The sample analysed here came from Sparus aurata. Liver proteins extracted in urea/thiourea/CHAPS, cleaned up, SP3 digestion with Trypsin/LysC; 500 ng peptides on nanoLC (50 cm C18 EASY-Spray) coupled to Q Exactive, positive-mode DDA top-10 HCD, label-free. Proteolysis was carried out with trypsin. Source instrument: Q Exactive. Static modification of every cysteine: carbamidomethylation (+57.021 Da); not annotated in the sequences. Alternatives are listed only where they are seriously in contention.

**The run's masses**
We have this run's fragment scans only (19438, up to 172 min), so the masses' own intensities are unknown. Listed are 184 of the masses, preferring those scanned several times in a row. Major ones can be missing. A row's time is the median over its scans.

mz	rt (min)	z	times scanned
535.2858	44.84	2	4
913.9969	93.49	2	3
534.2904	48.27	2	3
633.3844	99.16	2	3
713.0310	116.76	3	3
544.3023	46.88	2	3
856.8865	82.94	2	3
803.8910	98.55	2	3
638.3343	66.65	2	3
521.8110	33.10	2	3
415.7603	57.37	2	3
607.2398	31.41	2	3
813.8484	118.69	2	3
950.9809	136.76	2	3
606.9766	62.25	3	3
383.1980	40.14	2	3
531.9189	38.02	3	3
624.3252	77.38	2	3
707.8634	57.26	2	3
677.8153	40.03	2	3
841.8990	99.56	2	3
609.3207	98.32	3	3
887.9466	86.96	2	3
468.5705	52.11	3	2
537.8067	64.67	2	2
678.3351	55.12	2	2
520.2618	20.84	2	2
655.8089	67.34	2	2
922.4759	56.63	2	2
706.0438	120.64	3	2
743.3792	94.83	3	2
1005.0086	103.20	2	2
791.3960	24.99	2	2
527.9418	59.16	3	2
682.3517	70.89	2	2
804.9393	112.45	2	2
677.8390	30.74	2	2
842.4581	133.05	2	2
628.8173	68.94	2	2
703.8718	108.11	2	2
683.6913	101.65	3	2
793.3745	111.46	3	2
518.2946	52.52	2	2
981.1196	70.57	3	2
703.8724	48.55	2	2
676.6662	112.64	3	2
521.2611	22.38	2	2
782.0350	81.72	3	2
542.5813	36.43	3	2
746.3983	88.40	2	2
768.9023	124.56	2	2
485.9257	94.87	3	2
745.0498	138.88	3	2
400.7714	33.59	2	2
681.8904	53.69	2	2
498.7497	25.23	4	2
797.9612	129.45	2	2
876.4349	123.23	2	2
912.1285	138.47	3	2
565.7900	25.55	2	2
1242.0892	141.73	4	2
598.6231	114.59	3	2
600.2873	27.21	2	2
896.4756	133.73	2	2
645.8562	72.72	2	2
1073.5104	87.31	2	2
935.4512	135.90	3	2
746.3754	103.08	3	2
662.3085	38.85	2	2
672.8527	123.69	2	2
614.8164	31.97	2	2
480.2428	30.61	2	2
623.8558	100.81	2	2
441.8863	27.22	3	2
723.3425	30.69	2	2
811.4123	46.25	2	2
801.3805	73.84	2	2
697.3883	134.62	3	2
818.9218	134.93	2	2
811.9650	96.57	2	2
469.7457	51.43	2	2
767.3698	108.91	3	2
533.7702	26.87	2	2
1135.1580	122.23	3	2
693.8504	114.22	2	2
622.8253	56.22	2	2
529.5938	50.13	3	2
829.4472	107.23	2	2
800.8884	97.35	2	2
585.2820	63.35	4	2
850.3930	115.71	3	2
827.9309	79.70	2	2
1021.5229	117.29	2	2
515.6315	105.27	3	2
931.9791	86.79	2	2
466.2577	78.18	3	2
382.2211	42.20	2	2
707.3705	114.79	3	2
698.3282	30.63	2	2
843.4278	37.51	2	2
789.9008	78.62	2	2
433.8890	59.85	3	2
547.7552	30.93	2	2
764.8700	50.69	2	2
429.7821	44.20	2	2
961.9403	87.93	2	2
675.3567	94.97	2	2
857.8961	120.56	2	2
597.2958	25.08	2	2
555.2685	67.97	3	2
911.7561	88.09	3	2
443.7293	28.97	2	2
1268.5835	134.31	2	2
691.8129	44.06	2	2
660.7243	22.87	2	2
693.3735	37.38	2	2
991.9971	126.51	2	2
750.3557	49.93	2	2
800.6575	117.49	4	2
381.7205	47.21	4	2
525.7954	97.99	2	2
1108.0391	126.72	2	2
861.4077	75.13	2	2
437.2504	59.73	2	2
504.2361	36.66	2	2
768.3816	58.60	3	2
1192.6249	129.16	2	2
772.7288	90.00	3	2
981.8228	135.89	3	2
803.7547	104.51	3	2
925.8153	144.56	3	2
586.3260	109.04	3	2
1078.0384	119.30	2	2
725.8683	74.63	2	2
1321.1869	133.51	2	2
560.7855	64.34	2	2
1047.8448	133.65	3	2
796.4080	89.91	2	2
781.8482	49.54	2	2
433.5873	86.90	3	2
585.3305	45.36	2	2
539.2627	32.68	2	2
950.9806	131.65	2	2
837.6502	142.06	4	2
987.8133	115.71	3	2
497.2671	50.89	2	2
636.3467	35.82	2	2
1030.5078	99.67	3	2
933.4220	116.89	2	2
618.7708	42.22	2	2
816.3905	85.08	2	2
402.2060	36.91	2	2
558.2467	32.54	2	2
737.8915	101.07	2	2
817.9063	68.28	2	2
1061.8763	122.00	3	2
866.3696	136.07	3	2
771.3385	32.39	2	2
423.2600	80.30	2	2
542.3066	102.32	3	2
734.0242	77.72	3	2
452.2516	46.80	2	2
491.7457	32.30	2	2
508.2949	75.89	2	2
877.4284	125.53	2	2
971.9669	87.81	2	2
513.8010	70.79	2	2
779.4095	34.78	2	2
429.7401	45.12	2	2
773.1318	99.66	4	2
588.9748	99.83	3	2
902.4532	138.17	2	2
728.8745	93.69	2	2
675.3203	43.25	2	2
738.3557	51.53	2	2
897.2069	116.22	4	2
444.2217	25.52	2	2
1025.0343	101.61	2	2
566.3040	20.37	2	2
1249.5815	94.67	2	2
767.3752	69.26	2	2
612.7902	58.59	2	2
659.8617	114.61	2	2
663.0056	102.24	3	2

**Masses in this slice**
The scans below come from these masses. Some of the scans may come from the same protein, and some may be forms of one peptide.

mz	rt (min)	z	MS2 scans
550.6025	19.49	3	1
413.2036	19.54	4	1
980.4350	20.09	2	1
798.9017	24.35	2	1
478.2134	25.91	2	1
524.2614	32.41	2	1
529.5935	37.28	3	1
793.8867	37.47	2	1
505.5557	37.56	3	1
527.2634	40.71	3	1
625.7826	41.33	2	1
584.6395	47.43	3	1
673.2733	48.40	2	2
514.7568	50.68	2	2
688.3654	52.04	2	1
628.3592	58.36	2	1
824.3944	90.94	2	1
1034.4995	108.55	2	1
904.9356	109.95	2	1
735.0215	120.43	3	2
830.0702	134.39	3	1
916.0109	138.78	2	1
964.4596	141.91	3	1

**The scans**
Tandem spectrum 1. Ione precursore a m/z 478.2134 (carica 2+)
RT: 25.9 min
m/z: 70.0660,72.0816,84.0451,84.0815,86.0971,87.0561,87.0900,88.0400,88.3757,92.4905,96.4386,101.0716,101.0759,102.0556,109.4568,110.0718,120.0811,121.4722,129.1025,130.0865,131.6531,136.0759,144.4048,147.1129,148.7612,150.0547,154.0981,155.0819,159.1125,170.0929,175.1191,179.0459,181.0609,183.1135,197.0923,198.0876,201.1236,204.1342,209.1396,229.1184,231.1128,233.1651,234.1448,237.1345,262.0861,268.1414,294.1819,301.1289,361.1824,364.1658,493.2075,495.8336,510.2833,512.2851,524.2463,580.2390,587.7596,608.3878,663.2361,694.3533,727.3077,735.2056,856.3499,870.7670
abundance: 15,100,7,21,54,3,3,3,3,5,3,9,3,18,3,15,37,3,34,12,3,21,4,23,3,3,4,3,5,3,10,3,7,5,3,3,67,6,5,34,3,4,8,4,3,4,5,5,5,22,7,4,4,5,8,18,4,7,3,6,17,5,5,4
Explained peaks:
ion	m/z
y1 +K	147.1129
y2 +G	204.1342
y3 +C	364.1658
y4 +E	493.2075
y5 +S	580.2390
y6 +F	727.3077
y7 +E	856.3499
b2 +VE	229.1184
y1-H2O	129.1025
y1-NH3	130.0865
a2	201.1236
imm. V	72.0816
imm. E-H2O	84.0451
imm. K-NH3	84.0815
imm. E	102.0556
imm. F	120.0811
Assignment: VEFSECGK
Conf.: high

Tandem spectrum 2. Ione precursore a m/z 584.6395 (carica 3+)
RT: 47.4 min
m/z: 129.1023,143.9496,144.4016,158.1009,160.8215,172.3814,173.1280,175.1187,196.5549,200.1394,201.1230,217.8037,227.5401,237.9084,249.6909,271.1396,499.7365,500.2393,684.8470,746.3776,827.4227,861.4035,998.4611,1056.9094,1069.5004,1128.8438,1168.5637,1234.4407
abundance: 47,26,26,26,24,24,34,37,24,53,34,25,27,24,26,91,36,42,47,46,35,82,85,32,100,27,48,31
Explained peaks:
ion	m/z
y1 +R	175.1187
y6	746.3776
y7 +D	861.4035
y8 +H	998.4611
y8++	499.7365
y9 +A	1069.5004
y10 +V	1168.5637
y12++ +TV	684.8470
b3 +VGN	271.1396
a2	129.1023
int. TV-CO	173.1280
int. TV	201.1230
y8++ isotope	500.2393
Assignment: VGNLTVVAHDNENLTR
Conf.: high

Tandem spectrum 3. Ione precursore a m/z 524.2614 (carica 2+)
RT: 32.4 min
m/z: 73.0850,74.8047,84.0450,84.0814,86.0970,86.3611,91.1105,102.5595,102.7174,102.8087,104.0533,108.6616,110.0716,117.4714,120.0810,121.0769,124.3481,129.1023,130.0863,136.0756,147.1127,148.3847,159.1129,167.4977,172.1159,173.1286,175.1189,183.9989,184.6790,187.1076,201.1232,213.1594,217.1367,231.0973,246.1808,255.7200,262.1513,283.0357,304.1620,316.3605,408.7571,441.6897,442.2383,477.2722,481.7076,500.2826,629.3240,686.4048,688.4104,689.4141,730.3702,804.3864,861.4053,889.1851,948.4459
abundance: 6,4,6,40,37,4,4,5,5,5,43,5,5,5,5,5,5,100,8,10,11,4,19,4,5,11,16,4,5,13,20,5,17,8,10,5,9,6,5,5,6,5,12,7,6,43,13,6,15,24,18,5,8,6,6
Explained peaks:
ion	m/z
y1 +R	175.1189
y2 +E	304.1620
y4 +PV	500.2826
y5 +E	629.3240
y6 +T	730.3702
y7 +M	861.4053
y8 +S	948.4459
b2 +VS	187.1076
a2	159.1129
imm. E-H2O	84.0450
imm. M	104.0533
Assignment: VSMTEPVER
Conf.: high

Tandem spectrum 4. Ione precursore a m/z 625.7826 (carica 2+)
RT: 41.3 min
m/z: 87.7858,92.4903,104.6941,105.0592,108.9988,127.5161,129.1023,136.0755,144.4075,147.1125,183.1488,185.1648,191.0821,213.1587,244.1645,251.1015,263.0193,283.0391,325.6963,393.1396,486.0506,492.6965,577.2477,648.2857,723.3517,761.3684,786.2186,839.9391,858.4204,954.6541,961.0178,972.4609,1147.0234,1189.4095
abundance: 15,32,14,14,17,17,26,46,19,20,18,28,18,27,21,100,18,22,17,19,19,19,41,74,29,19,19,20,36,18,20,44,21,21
Explained peaks:
ion	m/z
y4	577.2477
y5 +A	648.2857
y6 +L	761.3684
y7 +P	858.4204
y9 +GG	972.4609
b4	393.1396
a2	251.1015
imm. Y	136.0755
Assignment: DYGGPLACQNR
Conf.: high

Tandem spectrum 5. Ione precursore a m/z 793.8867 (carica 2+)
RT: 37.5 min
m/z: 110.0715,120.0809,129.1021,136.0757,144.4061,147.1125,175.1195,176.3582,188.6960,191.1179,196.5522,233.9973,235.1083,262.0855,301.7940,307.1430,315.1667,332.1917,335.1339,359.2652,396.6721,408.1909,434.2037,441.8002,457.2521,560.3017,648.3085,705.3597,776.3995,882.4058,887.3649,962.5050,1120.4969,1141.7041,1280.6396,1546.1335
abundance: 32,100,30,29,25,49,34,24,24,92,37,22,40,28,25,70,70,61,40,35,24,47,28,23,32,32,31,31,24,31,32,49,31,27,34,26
Explained peaks:
ion	m/z
y1 +K	147.1125
y2 +C	307.1430
y3 +T	408.1909
y6 +PTV	705.3597
y8 +TR	962.5050
b7	882.4058
y1-H2O	129.1021
a2	191.1179
imm. F	120.0809
imm. Y	136.0757
Assignment: AFNYETRPTVTCK
Conf.: fairly high

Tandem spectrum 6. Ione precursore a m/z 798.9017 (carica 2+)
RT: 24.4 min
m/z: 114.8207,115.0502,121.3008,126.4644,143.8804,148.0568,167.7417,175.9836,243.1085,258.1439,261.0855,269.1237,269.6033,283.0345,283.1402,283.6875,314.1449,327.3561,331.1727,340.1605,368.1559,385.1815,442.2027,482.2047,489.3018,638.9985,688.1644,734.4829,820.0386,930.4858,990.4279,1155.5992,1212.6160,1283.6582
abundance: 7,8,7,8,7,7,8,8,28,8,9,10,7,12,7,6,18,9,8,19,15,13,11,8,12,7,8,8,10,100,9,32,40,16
Explained peaks:
ion	m/z
y4	489.3018
y9	930.4858
y11 +PQ	1155.5992
y12 +G	1212.6160
y13 +A	1283.6582
b2 +GG	115.0502
b3 +Q	243.1085
b4 +A	314.1449
b5 +A	385.1815
b6 +G	442.2027
y2-NH3	258.1439
b5-NH3	368.1559
int. GPQ	283.1402
Assignment: GGQAAGPQPSGAETIQK
Conf.: fairly high

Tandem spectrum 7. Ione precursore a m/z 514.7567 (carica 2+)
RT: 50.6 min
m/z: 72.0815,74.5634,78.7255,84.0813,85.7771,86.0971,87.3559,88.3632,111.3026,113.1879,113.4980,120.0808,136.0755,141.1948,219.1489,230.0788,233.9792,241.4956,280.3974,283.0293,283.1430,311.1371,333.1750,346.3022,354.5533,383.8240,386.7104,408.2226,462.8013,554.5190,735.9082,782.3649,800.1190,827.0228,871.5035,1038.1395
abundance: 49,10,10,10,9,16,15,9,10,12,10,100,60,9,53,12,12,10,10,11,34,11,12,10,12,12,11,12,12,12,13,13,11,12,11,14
Explained peaks:
ion	m/z
y4	408.2226
y8	782.3649
a2	219.1489
imm. V	72.0815
imm. K-NH3	84.0813
imm. F	120.0808
Assignment: VFGESTGFGK
Conf.: low

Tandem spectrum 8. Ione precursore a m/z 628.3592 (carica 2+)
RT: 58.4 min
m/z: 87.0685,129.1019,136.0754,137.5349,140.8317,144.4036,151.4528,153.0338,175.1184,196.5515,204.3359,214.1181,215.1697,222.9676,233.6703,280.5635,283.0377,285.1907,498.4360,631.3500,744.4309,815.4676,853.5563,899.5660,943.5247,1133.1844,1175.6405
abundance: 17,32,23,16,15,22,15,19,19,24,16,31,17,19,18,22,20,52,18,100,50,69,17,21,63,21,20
Explained peaks:
ion	m/z
y1 +R	175.1184
y7	631.3500
y8 +L	744.4309
y9 +A	815.4676
y10 +Q	943.5247
b3 +VGG	214.1181
a2	129.1019
Assignment: VGGVQALGGTGALR
Conf.: fairly high

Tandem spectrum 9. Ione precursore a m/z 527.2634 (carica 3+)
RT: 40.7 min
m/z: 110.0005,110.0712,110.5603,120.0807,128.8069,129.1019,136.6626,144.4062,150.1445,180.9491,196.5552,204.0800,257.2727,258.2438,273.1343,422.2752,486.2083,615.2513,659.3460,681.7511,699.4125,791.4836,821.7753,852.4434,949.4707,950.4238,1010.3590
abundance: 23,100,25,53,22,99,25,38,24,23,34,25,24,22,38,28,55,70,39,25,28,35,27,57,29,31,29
Explained peaks:
ion	m/z
y3 +FKK	422.2752
y7	852.4434
b4	486.2083
b5 +E	615.2513
y1-H2O	129.1019
a2	273.1343
imm. H	110.0712
imm. F	120.0807
Assignment: HYNAELESVDFKK
Conf.: fairly high

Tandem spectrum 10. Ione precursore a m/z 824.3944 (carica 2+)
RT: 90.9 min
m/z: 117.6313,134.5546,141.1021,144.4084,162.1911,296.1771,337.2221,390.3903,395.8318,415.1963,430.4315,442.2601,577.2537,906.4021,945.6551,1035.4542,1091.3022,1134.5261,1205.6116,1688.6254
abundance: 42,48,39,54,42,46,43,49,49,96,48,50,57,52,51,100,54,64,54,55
Explained peaks:
ion	m/z
y8	906.4021
y9 +E	1035.4542
y10 +V	1134.5261
b3 +IWD	415.1963
Assignment: IWDVVEQGDIGCTR
Conf.: fairly high

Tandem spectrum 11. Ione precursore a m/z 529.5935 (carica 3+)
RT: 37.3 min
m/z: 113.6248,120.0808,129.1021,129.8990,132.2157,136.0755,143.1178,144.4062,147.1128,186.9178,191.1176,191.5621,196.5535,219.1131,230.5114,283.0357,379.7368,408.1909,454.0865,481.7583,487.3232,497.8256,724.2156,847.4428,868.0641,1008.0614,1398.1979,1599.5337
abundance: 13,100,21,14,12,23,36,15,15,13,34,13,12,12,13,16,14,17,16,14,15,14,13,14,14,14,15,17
Explained peaks:
ion	m/z
y1 +K	147.1128
y3 +TC	408.1909
y8++	481.7583
b2 +AF	219.1131
y1-H2O	129.1021
a2	191.1176
imm. F	120.0808
imm. Y	136.0755
Assignment: AFNYETRPTVTCK
Conf.: fairly high

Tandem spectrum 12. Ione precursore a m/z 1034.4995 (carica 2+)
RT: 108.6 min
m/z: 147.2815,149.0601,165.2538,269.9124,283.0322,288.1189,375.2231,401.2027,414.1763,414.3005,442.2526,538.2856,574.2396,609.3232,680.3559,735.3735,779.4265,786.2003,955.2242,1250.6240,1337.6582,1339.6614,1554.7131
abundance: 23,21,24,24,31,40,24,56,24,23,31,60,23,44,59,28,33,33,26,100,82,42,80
Explained peaks:
ion	m/z
y3 +LDK	375.2231
y4 +Y	538.2856
y5 +A	609.3232
y6 +A	680.3559
y7 +V	779.4265
y12	1250.6240
y13 +S	1337.6582
y15 +GC	1554.7131
b4	401.2027
int. SAE	288.1189
Assignment: ISAELGCSPTSADVAAYLDK
Conf.: fairly high

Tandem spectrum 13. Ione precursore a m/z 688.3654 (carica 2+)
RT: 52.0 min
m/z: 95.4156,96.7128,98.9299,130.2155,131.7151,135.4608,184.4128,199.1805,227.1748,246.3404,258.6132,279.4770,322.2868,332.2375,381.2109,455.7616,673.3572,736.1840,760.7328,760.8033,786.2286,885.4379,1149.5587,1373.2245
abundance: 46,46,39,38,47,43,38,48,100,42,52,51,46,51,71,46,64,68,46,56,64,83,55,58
Explained peaks:
ion	m/z
y6	673.3572
y8 +PD	885.4379
y10 +YT	1149.5587
b2 +IL	227.1748
a2	199.1805
Assignment: ILYTPDTPATQR
Conf.: fairly high

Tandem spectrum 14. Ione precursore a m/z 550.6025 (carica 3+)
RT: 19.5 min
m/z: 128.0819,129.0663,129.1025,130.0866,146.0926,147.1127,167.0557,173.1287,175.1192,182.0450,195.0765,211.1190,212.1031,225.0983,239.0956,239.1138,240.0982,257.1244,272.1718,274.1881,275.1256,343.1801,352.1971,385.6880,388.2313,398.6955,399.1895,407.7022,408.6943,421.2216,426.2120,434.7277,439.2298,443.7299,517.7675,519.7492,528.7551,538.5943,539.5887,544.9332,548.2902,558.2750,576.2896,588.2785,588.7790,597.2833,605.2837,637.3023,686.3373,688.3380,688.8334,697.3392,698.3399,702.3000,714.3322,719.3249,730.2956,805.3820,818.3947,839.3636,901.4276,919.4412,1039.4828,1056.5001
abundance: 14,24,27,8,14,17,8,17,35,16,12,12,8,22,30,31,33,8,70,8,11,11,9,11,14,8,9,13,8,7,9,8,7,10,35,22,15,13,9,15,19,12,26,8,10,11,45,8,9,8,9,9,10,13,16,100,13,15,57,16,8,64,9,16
Explained peaks:
ion	m/z
y1 +R	175.1192
y2 +V	274.1881
y3 +N	388.2313
y5 +GC	605.2837
y6 +N	719.3249
y7 +V	818.3947
y8 +T	919.4412
y9 +H	1056.5001
y9++	528.7551
y10++ +H	597.2833
y12++ +LS	697.3392
b2 +QQ	257.1244
y6-NH3	702.3000
y8-H2O	901.4276
y9-NH3	1039.4828
y9-H2O++	519.7492
y10-H2O++	588.2785
y12-H2O++	688.3380
y12-NH3++	688.8334
b2-H2O	239.1138
b2-NH3	240.0982
b3-H2O	352.1971
b4-H2O	439.2298
b5-H2O	576.2896
b6-NH3	714.3322
b7-H2O++	407.7022
int. SH	225.0983
int. HH	275.1256
y10-H2O++ isotope	588.7790
Assignment: QQLSHHTVNGCNVR
Conf.: high

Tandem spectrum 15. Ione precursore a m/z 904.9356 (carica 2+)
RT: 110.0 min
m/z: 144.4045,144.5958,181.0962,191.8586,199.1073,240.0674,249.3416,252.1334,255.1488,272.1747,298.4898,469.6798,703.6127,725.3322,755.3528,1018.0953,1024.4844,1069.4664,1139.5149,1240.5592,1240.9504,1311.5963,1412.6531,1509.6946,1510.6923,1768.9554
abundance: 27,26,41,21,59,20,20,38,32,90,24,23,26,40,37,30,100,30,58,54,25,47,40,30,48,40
Explained peaks:
ion	m/z
y5	725.3322
y8 +GLE	1024.4844
y9 +N[Deamidated]	1139.5149
y10 +T	1240.5592
y11 +A	1311.5963
y12 +T	1412.6531
y13 +P	1509.6946
y13++	755.3528
a2	272.1747
int. PT-H2O	181.0962
int. PT	199.1073
y13 isotope	1510.6923
Assignment: WIPTATN[Deamidated]GLELNYCR
Conf.: high

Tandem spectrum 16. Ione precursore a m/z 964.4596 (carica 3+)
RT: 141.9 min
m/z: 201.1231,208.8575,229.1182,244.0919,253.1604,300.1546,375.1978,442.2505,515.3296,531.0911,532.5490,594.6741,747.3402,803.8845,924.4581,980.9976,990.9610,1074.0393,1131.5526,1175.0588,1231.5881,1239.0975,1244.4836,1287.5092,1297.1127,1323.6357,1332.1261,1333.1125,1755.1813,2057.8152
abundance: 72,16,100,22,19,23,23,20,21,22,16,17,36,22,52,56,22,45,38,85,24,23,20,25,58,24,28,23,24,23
Explained peaks:
ion	m/z
y3 +AER	375.1978
y13++	747.3402
y14++ +L	803.8845
y16++ +QL	924.4581
y17++ +L	980.9976
y18++ +W	1074.0393
y19++ +D	1131.5526
y20++ +S	1175.0588
y21++ +Q	1239.0975
y23++ +AD	1332.1261
b2 +VE	229.1182
b3 +A	300.1546
a2	201.1231
int. DQ	244.0919
Assignment: VEADQSDWLQLLTQTAEESRSEAER
Conf.: fairly high

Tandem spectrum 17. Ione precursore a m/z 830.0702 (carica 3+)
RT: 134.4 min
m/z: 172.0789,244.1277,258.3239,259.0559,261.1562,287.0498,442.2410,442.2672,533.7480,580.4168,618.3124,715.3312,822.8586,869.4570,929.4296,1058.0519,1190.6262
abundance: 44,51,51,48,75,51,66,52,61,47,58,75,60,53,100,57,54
Explained peaks:
ion	m/z
y2 +NK	261.1562
y5 +DEL	618.3124
b6	715.3312
b8 +DV	929.4296
b9++ +H	533.7480
b14++	822.8586
y2-NH3	244.1277
Assignment: TRDVQDDVHSSFEQLLDELNK
Conf.: fairly high

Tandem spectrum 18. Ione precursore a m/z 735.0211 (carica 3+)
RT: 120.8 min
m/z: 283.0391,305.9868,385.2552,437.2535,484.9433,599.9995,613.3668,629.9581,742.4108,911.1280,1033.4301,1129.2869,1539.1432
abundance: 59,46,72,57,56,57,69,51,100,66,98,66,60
Explained peaks:
ion	m/z
y3 +LPR	385.2552
y5 +VE	613.3668
y6 +E	742.4108
b8	1033.4301
Assignment: WTRPDMMDVTEVEVELPR
Conf.: low

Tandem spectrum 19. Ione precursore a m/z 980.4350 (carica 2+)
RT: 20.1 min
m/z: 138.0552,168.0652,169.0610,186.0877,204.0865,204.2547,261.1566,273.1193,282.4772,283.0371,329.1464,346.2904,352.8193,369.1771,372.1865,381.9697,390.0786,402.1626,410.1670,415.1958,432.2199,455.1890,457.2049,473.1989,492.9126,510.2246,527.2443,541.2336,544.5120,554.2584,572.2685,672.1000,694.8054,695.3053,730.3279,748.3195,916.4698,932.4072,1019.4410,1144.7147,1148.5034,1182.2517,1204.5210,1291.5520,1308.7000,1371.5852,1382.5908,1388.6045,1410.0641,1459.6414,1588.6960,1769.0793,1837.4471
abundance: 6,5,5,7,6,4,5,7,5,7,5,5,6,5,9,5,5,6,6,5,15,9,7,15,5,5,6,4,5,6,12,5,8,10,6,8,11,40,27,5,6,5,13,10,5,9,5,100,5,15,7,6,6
Explained peaks:
ion	m/z
y3 +QER	432.2199
y7	748.3195
y9 +PS	932.4072
y10 +S	1019.4410
y10++	510.2246
y12 +GQ	1204.5210
y13 +S	1291.5520
y14 +P	1388.6045
y14++	694.8054
y15 +A	1459.6414
y15++	730.3279
y16 +E	1588.6960
b4	372.1865
b6 +EA	572.2685
y3-NH3	415.1958
y14-NH3	1371.5852
b6-H2O	554.2584
int. GQ	186.0877
int. SGQ	273.1193
int. QEA	329.1464
int. SGQE	402.1626
int. PSGQS	457.2049
y14++ isotope	695.3053
Assignment: VSGQEAPSGQSPSGSGDQER
Conf.: fairly high

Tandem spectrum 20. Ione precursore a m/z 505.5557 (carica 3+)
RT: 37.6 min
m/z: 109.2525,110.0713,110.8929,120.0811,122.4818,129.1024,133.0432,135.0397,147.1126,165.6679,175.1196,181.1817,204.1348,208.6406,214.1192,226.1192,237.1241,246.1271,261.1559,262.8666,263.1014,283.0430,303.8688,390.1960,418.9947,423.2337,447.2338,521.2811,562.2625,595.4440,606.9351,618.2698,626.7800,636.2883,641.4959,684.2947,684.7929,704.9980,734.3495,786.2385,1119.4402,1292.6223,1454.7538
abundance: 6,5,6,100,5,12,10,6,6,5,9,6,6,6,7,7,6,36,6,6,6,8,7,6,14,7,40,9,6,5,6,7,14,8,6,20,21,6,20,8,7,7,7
Explained peaks:
ion	m/z
y1 +R	175.1196
y4 +AQF	521.2811
y7++ +TRD	447.2338
y9++ +DD	562.2625
y10++ +E	626.7800
y11++ +D	684.2947
b2 +FD	263.1014
y10-NH3++	618.2698
imm. F	120.0811
y11++ isotope	684.7929
Assignment: FDEDDTRDAQFR
Conf.: high

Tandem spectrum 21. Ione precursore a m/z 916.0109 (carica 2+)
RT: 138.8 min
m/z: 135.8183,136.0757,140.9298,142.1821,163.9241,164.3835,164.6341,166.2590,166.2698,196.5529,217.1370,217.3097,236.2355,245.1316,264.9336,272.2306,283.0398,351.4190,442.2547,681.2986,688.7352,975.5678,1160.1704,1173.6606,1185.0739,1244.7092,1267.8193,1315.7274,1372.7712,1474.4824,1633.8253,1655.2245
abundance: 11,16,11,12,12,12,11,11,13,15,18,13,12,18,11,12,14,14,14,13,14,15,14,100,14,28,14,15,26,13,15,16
Explained peaks:
ion	m/z
y9	975.5678
y11 +PT	1173.6606
y12 +A	1244.7092
y13 +A	1315.7274
y14 +G	1372.7712
b2 +MI	245.1316
a2	217.1370
Assignment: MIITGAAPTSPSVLGFLR
Conf.: fairly high

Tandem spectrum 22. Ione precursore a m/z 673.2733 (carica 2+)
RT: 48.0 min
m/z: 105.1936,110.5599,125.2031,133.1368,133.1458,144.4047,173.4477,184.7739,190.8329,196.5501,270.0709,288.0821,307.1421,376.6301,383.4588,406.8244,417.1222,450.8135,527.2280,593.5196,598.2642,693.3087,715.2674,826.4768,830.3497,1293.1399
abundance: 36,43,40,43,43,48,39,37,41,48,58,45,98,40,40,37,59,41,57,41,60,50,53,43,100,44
Explained peaks:
ion	m/z
y2 +CK	307.1421
y4 +GY	527.2280
y5 +A	598.2642
y7 +TM	830.3497
b3 +DGD	288.0821
b4 +E	417.1222
b3-H2O	270.0709
Assignment: DGDEVTMAGYCK
Conf.: high

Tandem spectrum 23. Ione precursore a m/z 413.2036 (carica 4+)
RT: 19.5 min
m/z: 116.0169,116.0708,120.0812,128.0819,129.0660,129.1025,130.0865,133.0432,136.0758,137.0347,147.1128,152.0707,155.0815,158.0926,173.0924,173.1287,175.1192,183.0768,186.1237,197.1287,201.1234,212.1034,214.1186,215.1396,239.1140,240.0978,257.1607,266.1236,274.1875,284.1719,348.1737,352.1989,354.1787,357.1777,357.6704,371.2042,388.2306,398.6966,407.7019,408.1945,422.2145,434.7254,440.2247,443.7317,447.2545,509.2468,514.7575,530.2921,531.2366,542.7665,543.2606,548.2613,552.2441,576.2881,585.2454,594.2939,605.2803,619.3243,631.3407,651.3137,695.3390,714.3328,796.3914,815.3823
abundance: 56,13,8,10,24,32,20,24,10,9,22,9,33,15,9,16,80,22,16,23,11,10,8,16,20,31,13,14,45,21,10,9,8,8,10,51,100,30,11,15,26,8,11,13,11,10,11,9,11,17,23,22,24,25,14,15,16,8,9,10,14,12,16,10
The same neutral mass as scan 14, in a different charge state and at about the same time. Shared peaks include that scan's y1, y2, y3 and y5.
Explained peaks:
ion	m/z
y1 +R	175.1192
y2 +V	274.1875
y3 +N	388.2306
y4 +C	548.2613
y5 +G	605.2803
b5	594.2939
y1-NH3	158.0926
y2-NH3	257.1607
y3-NH3	371.2042
y4-NH3	531.2366
y4-NH3++	266.1236
b2-H2O	239.1140
b2-NH3	240.0978
b3-H2O	352.1989
b5-H2O	576.2881
b6-NH3	714.3328
b6-H2O++	357.1777
b6-NH3++	357.6704
b7-NH3	815.3823
b7-H2O++	407.7019
b7-NH3++	408.1945
b10-H2O++	542.7665
b10-NH3++	543.2606
int. LS-CO	173.1287
int. VN-CO	186.1237
int. LS	201.1234
int. VN	214.1186
imm. C(cam)	133.0432
Assignment: QQLSHHTVNGCNVR
Conf.: fairly high

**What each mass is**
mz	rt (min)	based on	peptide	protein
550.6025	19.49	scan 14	QQLSHHTVNGCNVR	FAH
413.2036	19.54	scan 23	QQLSHHTVNGCNVR	FAH
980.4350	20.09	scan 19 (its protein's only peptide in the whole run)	VSGQEAPSGQSPSGSGDQER	NAA10 (rests on one peptide)
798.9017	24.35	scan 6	GGQAAGPQPSGAETIQK	USO1
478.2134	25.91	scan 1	VEFSECGK	MST1
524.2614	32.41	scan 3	VSMTEPVER	MST1
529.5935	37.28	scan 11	AFNYETRPTVTCK	MST1
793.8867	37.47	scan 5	AFNYETRPTVTCK	MST1
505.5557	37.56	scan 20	FDEDDTRDAQFR	Serpin B6 (A0A671Z2S5)
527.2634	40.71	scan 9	HYNAELESVDFKK	Serpin B6 (A0A671Z2S5)
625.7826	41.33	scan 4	DYGGPLACQNR	MST1
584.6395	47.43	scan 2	VGNLTVVAHDNENLTR	GOT1
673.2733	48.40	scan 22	DGDEVTMAGYCK	FAH
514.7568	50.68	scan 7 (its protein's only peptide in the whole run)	VFGESTGFGK (uncertain)	si:dkey-51e6.1, if the peptide is right (rests on one peptide)
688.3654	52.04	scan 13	ILYTPDTPATQR	ABCA1
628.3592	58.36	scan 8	VGGVQALGGTGALR	GOT1
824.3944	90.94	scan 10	IWDVVEQGDIGCTR	Complement component c3b, tandem duplicate 1 (A0A671TD78)
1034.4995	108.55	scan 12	ISAELGCSPTSADVAAYLDK	KYNU
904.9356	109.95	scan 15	WIPTATN[Deamidated]GLELNYCR	MST1
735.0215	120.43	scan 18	WTRPDMMDVTEVEVELPR (uncertain)	Serpin B6 (A0A671Z2S5), if the peptide is right
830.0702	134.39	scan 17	TRDVQDDVHSSFEQLLDELNK	Serpin B6 (A0A671Z2S5)
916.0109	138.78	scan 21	MIITGAAPTSPSVLGFLR	acsl6
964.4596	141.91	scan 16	VEADQSDWLQLLTQTAEESRSEAER	Ribosome binding protein 1b (A0A671V3Q8)

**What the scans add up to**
- Scans 1, 3, 4, 5, 11 and 15: 5 peptides of Macrophage stimulating 1 (MST1, A0A671W9Y9). These scans cover residues 66-78, 143-157, 454-470 and 658-668 of its 709 residues.
- Scans 2 and 8: 2 peptides of Aspartate aminotransferase (GOT1, A0A671WT87). These scans cover residues 102-115 and 269-284 of its 414 residues.
- Scans 9, 17 and 20: 3 peptides of Serpin B6 (LOC115569725, A0A671Z2S5). These scans cover residues 99-119, 151-163 and 215-226 of its 424 residues. Scan 18 may belong here too.
- Scans 14, 22 and 23: 2 peptides of Fumarylacetoacetase (FAH, A0A671THB9). These scans cover residues 328-341 and 386-397 of its 418 residues.